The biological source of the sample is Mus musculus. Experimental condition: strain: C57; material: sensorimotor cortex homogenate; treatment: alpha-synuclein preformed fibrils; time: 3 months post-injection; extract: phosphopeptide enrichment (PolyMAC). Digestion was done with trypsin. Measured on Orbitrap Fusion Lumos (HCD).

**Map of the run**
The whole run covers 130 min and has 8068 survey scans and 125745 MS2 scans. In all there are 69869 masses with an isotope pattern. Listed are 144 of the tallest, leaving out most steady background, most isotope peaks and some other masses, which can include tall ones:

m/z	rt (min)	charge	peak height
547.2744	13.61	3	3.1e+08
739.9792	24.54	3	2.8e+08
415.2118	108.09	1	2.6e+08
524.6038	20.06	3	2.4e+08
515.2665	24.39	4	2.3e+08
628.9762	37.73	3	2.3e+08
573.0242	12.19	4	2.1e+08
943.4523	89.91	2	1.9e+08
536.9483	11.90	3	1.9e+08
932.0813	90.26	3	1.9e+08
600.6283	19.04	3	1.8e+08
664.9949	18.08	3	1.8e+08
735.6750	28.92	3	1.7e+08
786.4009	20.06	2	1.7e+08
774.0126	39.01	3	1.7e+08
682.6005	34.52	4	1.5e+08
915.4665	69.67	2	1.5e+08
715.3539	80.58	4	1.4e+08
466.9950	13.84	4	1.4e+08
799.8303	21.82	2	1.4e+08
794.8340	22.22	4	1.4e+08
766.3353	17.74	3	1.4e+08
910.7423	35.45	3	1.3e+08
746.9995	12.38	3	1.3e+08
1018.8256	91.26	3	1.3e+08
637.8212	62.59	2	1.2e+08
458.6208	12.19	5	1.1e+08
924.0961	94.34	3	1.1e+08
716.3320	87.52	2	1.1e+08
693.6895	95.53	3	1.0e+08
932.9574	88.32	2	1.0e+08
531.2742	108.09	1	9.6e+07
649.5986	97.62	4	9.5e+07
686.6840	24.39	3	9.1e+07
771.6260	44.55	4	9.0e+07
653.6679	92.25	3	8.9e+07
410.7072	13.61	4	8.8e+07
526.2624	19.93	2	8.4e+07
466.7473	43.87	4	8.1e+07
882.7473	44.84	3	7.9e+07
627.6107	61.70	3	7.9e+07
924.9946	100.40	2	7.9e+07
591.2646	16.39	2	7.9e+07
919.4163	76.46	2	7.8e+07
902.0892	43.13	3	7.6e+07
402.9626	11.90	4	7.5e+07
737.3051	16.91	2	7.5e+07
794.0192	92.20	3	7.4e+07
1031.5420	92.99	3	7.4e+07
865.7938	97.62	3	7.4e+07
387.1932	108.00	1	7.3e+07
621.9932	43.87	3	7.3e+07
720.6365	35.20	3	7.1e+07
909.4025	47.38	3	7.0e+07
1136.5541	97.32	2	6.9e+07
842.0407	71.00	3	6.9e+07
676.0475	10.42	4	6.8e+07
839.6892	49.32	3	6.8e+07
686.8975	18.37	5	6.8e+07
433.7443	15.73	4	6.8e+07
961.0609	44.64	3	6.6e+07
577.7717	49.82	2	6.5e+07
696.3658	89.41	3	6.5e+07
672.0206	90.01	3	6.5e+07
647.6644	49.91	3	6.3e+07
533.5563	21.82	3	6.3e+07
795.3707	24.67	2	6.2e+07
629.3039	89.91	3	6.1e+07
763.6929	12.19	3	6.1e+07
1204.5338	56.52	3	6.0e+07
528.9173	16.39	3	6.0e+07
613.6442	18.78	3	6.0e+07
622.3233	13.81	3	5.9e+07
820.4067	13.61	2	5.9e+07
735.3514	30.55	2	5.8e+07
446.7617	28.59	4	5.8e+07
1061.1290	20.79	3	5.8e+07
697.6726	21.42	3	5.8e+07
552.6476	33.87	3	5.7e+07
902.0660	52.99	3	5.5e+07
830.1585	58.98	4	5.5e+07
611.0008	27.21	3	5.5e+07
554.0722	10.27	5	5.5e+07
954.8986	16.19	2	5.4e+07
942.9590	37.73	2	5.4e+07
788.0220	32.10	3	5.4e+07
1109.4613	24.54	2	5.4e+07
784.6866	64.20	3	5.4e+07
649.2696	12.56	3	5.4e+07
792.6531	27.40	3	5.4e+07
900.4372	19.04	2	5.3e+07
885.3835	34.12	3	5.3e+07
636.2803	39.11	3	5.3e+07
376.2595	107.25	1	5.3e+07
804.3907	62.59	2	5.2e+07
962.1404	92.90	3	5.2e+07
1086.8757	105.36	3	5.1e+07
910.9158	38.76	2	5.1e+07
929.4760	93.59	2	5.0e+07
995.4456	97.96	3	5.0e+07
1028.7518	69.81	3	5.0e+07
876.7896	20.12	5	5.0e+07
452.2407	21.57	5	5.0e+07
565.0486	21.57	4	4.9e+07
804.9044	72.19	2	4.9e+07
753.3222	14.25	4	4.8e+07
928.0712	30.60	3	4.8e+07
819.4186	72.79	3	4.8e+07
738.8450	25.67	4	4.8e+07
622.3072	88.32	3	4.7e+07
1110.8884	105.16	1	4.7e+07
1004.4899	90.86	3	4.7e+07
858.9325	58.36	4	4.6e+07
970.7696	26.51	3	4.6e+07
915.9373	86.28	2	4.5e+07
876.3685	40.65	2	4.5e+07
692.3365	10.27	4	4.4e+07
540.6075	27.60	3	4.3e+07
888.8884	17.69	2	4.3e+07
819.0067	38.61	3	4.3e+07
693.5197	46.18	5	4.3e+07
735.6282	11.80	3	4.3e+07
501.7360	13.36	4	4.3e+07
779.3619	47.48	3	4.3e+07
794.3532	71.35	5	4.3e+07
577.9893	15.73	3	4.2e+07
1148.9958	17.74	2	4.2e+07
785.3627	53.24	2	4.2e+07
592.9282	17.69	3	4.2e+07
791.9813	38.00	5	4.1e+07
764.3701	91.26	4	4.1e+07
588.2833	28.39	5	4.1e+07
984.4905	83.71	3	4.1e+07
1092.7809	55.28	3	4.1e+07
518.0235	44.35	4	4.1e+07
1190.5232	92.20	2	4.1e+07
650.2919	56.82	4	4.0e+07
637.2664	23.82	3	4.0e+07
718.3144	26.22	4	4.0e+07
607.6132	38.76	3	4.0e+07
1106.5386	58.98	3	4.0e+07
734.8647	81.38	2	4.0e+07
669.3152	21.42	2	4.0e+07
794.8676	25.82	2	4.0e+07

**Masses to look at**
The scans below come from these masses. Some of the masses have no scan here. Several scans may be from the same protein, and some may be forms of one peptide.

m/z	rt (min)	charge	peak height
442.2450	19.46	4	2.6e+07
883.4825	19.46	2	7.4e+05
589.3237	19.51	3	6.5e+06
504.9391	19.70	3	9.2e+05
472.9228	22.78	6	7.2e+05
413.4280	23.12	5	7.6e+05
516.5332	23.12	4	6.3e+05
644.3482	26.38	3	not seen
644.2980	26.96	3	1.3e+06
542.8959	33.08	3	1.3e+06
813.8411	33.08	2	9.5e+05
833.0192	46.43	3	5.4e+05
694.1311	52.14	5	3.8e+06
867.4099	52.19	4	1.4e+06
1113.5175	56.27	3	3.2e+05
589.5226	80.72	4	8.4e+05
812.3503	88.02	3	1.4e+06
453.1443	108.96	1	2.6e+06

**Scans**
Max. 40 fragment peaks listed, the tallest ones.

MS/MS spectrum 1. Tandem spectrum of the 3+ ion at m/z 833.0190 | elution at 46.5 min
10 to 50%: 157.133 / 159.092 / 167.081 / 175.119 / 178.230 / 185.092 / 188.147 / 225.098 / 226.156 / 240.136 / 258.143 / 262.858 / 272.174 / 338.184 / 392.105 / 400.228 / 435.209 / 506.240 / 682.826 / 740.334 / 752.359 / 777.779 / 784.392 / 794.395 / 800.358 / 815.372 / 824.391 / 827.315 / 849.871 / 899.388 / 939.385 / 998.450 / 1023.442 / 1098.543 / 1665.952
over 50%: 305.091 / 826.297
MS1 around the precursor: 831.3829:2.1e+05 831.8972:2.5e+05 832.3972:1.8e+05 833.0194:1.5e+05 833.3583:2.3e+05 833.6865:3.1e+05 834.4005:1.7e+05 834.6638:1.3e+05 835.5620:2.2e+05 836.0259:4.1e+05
Ranked matches:
1. SGC(+57.02)FYQKKEEDWIC(+57.02)C(+57.02)AC(+57.02)QK: 0.90
Fragment annotation:
y3	435.209
y4	506.240
y6	826.297
y7	939.385
y15^2+	1023.442
b3	305.091
y2-NH3	258.143
internal C(+57.02)C(+57.02)A	392.105
imm(W)	159.092

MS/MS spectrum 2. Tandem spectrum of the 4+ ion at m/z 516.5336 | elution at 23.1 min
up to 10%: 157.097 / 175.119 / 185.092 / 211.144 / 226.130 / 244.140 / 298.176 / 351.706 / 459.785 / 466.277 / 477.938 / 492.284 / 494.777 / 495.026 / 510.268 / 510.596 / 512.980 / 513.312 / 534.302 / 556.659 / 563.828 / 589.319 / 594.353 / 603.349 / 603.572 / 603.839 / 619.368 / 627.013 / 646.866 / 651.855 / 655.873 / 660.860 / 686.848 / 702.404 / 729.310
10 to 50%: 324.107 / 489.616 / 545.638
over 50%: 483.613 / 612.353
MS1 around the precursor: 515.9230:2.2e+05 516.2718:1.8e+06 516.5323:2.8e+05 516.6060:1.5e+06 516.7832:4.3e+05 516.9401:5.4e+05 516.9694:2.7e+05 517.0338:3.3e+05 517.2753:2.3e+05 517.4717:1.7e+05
Ranked matches:
1. SPLMPAKPRS(+79.97)PPRPAKPR: 0.85
Fragment annotation:
y1	175.119
y8^2+	459.785
y14^3+	545.638
y15^3+	589.319
y16^3+	627.013
y17^4+	494.777
b2	185.092
b3	298.176
y11-H2O^2+	660.860
a2	157.097
y17^4+ 13C	495.026

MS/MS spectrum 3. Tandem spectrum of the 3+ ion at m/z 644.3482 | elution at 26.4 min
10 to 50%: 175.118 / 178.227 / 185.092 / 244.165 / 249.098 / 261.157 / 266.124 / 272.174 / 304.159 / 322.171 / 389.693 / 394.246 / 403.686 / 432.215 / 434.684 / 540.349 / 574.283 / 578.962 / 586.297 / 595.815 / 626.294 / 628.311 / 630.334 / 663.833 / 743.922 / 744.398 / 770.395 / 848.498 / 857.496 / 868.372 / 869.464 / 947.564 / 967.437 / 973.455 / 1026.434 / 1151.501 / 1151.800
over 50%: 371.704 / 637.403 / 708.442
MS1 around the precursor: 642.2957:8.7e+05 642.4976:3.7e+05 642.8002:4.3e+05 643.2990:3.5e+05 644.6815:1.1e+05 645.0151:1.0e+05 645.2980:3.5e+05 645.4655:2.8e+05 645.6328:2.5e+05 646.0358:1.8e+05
Ranked matches:
1. HQPAAS(+79.97)PVVVRAPPAKPK selected as M+1: 0.90
Fragment annotation:
y2	244.165
y5	540.349
y6	637.403
y7	708.442
b2	266.124
b8	868.372
b8^2+	434.684
b9	967.437
b2-NH3	249.098
b8-H3PO4	770.395
b9-H3PO4	869.464
internal PPAK	394.246

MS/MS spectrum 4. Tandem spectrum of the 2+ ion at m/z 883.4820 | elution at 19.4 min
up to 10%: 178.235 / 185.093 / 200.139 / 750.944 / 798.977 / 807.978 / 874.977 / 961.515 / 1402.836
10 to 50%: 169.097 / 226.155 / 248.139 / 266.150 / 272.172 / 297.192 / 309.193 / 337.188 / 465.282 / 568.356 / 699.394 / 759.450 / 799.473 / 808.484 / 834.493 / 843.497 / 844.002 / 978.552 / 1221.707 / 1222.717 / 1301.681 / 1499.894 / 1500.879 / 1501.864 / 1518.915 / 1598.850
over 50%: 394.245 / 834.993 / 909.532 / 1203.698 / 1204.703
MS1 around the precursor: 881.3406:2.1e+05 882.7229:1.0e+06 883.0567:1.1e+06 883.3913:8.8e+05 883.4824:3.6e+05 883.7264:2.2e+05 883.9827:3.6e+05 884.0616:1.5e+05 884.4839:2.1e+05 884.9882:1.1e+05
Ranked matches:
1. APPAKPKS(+79.97)PLMPAKPR: 0.99
Fragment annotation:
y2	272.172
y5	568.356
y6	699.394
y8	909.532
y11	1301.681
b2	169.097
b3	266.150
b4	337.188
b5	465.282
y9-H3PO4	978.552
y11-H3PO4	1203.698
y13-H3PO4	1402.836
y14-H3PO4	1499.894
y15-H3PO4^2+	798.977
b3-H2O	248.139
b8-H3PO4	759.450
a4	309.193
precursor-H3PO4^2+	834.493
precursor-NH3^2+	874.977
internal AK	200.139
internal KP	226.155
internal PAK	297.192
internal PPAK	394.245
y11-H3PO4 13C	1204.703

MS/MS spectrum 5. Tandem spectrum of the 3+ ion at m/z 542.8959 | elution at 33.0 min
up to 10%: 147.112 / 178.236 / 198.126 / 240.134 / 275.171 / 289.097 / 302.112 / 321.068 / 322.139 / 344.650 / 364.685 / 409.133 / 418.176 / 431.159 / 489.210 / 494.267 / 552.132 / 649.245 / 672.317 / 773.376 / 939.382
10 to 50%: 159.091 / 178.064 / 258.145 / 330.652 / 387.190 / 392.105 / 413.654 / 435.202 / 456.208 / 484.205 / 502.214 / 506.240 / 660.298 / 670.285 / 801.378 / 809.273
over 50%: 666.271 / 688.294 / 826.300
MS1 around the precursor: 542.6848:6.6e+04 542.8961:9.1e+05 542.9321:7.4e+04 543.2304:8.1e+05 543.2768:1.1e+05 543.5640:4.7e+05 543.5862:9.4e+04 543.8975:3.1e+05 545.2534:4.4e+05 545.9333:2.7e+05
Against scan 1, this peptide measures about 870.37 Da lighter. Recurring here: that scan's y3, y4, y6 and y7.
Ranked matches:
1. KEEDWIC(+57.02)C(+57.02)AC(+57.02)QK: 0.99
Fragment annotation:
y1	147.112
y2	275.171
y3	435.202
y4	506.240
y5	666.271
y6	826.300
y6^2+	413.654
y7	939.382
b2	258.145
b3	387.190
b4	502.214
b5	688.294
b5^2+	344.650
b6	801.378
y3-NH3	418.176
y4-NH3	489.210
y5-NH3	649.245
y6-NH3	809.273
b2-H2O	240.134
b4-H2O	484.205
b5-H2O	670.285
a5	660.298
internal C(+57.02)Q	289.097
internal DW	302.112
internal C(+57.02)C(+57.02)	321.068
internal C(+57.02)C(+57.02)A	392.105
internal EDW	431.159
internal C(+57.02)C(+57.02)AC(+57.02)	552.132
imm(W)	159.091

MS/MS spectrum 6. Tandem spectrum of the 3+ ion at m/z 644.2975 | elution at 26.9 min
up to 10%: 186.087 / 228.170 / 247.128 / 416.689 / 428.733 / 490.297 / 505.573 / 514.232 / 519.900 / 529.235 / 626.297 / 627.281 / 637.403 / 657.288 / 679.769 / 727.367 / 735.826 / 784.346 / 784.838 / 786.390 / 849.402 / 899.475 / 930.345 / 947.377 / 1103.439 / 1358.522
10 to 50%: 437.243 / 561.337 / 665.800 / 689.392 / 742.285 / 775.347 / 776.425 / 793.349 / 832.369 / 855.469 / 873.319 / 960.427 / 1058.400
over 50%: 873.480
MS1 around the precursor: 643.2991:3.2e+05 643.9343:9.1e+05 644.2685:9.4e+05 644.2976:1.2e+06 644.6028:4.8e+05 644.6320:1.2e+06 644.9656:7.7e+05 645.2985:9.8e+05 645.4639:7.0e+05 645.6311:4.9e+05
Ranked matches:
1. KS(+79.97)MSLDMGQPSQANTKK: 0.55
2. KSMS(+79.97)LDMGQPSQANTKK: 0.40
The fragments leave the site open.
Fragment annotation for the leading candidate:
y4	490.297
y5	561.337
y6	689.392
y7	776.425
y8	873.480
y8^2+	437.243
b6	742.285
b7	873.319
b8	930.345
b9	1058.400
y8-H2O	855.469
y8-NH3^2+	428.733
b7-H3PO4	775.347
b8-H3PO4	832.369
b8-H3PO4^2+	416.689
b9-H3PO4	960.427
internal GQ	186.087

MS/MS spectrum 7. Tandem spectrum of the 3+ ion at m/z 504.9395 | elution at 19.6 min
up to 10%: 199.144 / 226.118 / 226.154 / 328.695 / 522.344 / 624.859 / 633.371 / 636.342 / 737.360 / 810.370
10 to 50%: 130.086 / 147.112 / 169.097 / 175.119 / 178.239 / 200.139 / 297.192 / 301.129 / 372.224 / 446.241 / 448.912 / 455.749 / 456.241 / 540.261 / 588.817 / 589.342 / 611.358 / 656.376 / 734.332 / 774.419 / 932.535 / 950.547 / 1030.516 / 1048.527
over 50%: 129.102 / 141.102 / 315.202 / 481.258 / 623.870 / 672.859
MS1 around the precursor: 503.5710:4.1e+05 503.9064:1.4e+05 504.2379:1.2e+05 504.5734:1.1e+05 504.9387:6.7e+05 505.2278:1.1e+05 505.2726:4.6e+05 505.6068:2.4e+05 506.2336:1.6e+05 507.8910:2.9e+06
Against scan 4, the neutral mass is about 253.15 Da lighter. Recurring here: scan 4's b2. Moved by the same mass: scan 4's y5 to 315.202 (y3 here), y6 to 446.241 (y4 here), y8 to 656.376 (y6 here), y11 to 1048.527 (y9 here).
Ranked matches:
1. APPAKPKS(+79.97)PLMPAK: 0.99
Fragment annotation:
y1	147.112
y3	315.202
y4	446.241
y6	656.376
y6^2+	328.695
y9	1048.527
y10^2+	588.817
y12^2+	672.859
y13^3+	481.258
b2	169.097
y1-H2O	129.102
y1-NH3	130.086
y2-H2O	200.139
y3-H2O	297.192
y9-H3PO4	950.547
y9-H2O	1030.516
y12-H3PO4^2+	623.870
a2	141.102
internal KP	226.154
internal PKS(+79.97)PLM	734.332

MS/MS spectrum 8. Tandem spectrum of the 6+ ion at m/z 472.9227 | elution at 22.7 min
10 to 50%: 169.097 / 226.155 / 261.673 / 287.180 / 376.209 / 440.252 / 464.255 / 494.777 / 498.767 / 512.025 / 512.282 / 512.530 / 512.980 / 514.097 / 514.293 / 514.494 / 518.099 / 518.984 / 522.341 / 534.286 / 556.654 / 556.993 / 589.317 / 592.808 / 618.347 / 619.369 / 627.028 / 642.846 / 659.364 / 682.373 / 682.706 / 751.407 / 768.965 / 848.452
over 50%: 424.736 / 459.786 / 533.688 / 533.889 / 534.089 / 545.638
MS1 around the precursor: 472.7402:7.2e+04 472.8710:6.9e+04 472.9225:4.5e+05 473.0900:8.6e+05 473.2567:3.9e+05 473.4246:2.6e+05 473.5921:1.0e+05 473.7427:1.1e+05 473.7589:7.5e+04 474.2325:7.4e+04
Compared with scan 2, this peptide measures about 769.39 Da heavier. Shared peaks include that scan's y8^2+, y14^3+ and y15^3+.
Ranked matches:
1. APPAKPKS(+79.97)PLMPAKPRS(+79.97)PPRPAKPR: 0.60
Fragment annotation:
y8^2+	459.786
y14^3+	545.638
y15^3+	589.317
y17^3+	659.364
b2	169.097
b10^2+	534.286
y14-H3PO4^2+	768.965
internal PAKPK	522.341

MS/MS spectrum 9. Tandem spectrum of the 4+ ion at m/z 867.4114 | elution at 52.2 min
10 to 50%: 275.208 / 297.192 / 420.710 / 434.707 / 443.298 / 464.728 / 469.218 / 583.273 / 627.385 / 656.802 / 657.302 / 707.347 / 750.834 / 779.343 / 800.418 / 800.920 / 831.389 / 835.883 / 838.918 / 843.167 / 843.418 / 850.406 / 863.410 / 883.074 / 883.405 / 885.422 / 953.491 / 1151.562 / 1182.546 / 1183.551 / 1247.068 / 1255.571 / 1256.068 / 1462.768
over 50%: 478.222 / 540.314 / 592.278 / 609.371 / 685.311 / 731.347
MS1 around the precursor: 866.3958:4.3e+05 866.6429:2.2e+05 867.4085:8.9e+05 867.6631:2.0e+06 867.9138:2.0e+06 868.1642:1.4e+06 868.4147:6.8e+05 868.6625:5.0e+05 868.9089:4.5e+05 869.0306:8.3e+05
Ranked matches:
1. RPFTNDHSLDEGMGLVHSNTATEHIPS(+79.97)PAKK: 0.98
Fragment annotation:
y2	275.208
y4	443.298
y6	707.347
b6	731.347
b7^2+	434.707
b8^2+	478.222
b10	1183.551
b10^2+	592.278
b11^2+	656.802
b12^2+	685.311
b13^2+	750.834
b14^2+	779.343
b15^2+	835.883
b16^2+	885.422
b23^2+	1255.571
b24^3+	883.074
y6-H3PO4	609.371
y14-H3PO4	1462.768
y15-H3PO4^2+	800.418
b8-H2O^2+	469.218
b10-H2O^2+	583.273
b22-NH3^2+	1182.546
b23-NH3^2+	1247.068
internal PAK	297.192
b11^2+ 13C	657.302
y15-H3PO4^2+ 13C	800.920
b24^3+ 13C	883.405
b23^2+ 13C	1256.068

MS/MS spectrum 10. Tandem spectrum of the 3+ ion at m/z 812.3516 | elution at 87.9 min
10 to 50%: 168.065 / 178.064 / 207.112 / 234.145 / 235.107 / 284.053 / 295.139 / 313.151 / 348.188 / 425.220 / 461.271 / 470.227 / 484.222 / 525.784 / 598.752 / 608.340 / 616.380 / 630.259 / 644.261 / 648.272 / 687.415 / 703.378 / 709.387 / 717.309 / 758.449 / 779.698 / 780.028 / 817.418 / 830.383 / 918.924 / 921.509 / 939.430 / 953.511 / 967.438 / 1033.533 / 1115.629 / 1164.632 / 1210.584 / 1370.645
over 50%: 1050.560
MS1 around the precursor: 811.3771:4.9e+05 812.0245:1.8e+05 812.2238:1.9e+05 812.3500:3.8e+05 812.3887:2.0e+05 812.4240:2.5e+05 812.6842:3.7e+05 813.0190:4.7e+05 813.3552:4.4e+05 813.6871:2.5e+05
Ranked matches:
1. FSEHFS(+79.97)IHC(+57.02)C(+57.02)PPFTFLNSK: 0.98
Fragment annotation:
y2	234.145
y3	348.188
y4	461.271
y5	608.340
y6	709.387
y8	953.511
y9	1050.560
y9^2+	525.784
y10	1210.584
b2	235.107
b5	648.272
y9-NH3	1033.533
y15-H3PO4^2+	918.924
b7-H3PO4	830.383
b8-H3PO4	967.438
b8-H3PO4^2+	484.222
b10-H3PO4^2+	644.261
a2	207.112
internal PPFTFL	703.378

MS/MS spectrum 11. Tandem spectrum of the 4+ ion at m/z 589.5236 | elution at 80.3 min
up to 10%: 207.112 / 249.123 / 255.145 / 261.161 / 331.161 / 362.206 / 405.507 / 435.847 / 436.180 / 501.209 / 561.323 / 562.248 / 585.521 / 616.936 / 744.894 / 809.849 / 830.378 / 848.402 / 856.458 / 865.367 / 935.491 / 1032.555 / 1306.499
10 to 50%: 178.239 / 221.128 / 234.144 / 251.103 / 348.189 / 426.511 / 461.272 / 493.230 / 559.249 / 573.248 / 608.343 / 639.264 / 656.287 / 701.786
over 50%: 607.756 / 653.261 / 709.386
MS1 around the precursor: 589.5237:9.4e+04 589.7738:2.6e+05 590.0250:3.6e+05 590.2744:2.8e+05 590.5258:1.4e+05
Against scan 10, the neutral mass is about 79.97 Da lighter. The peaks in common include that scan's y2, y3, y4, y5 and y6.
Ranked matches:
1. FSEHFSIHC(+57.02)C(+57.02)PPFTFLNSK: 0.99
Fragment annotation:
y2	234.144
y3	348.189
y4	461.272
y5	608.343
y6	709.386
y7	856.458
b4	501.209
b7	848.402
b8^2+	493.230
b9^2+	573.248
b10^2+	653.261
b10^3+	435.847
b11^2+	701.786
y3-NH3	331.161
y8-H2O	935.491
y9-H2O	1032.555
b7-H2O	830.378
b14-H2O^2+	865.367
a2	207.112
internal FT-CO	221.128
internal FT	249.123
internal FL	261.161
internal TFL	362.206
b10^3+ 13C	436.180

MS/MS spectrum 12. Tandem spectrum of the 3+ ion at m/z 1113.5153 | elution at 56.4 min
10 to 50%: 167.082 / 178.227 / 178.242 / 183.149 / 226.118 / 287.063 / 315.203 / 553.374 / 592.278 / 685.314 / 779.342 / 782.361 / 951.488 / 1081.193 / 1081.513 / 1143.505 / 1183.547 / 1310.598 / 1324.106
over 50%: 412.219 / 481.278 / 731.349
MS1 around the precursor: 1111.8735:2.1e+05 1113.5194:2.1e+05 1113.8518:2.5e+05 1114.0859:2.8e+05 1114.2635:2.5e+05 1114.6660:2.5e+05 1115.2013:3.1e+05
Relative to scan 9, the neutral mass is about 128.09 Da lighter. Shared peaks include scan 9's b6, b10, b10^2+, b12^2+ and b14^2+. Moved by the same mass: scan 9's y4 to 315.203 (y3 here).
Ranked matches:
1. RPFTNDHSLDEGMGLVHSNTATEHIPS(+79.97)PAK: 0.60
Fragment annotation:
y3	315.203
b6	731.349
b10	1183.547
b10^2+	592.278
b12^2+	685.314
b14^2+	779.342
b24^2+	1324.106
y5-H3PO4	481.278

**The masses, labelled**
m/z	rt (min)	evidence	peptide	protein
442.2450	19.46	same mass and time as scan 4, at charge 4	APPAKPKS(+79.97)PLMPAKPR	Mobp
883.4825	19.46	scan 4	APPAKPKS(+79.97)PLMPAKPR	Mobp
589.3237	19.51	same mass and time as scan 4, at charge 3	APPAKPKS(+79.97)PLMPAKPR	Mobp
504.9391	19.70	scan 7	APPAKPKS(+79.97)PLMPAK	Mobp
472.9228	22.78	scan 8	APPAKPKS(+79.97)PLMPAKPRS(+79.97)PPRPAKPR (uncertain)	Mobp, if the peptide is right
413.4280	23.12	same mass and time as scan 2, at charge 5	SPLMPAKPRS(+79.97)PPRPAKPR	Mobp
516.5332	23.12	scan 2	SPLMPAKPRS(+79.97)PPRPAKPR	Mobp
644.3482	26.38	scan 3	HQPAAS(+79.97)PVVVRAPPAKPK selected as M+1	Mobp
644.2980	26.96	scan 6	KS(+79.97)MSLDMGQPSQANTKK (site uncertain)	Nf1
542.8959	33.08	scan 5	KEEDWIC(+57.02)C(+57.02)AC(+57.02)QK	Mobp
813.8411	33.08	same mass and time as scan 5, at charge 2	KEEDWIC(+57.02)C(+57.02)AC(+57.02)QK	Mobp
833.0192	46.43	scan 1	SGC(+57.02)FYQKKEEDWIC(+57.02)C(+57.02)AC(+57.02)QK	Mobp
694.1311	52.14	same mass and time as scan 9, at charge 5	RPFTNDHSLDEGMGLVHSNTATEHIPS(+79.97)PAKK	Hmgcs1
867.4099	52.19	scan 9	RPFTNDHSLDEGMGLVHSNTATEHIPS(+79.97)PAKK	Hmgcs1
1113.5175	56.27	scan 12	RPFTNDHSLDEGMGLVHSNTATEHIPS(+79.97)PAK (uncertain)	Hmgcs1, if the peptide is right
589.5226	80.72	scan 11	FSEHFSIHC(+57.02)C(+57.02)PPFTFLNSK	Mobp
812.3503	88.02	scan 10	FSEHFS(+79.97)IHC(+57.02)C(+57.02)PPFTFLNSK	Mobp
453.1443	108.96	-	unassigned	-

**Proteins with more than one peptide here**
- Scans 1, 2, 3, 4, 5, 7, 10 and 11: 7 peptides of Myelin-associated oligodendrocyte basic protein (Mobp, Q9D2P8). These scans cover residues 18-36, 49-67 and 80-115 of its 170 residues. Scan 8 may belong here too.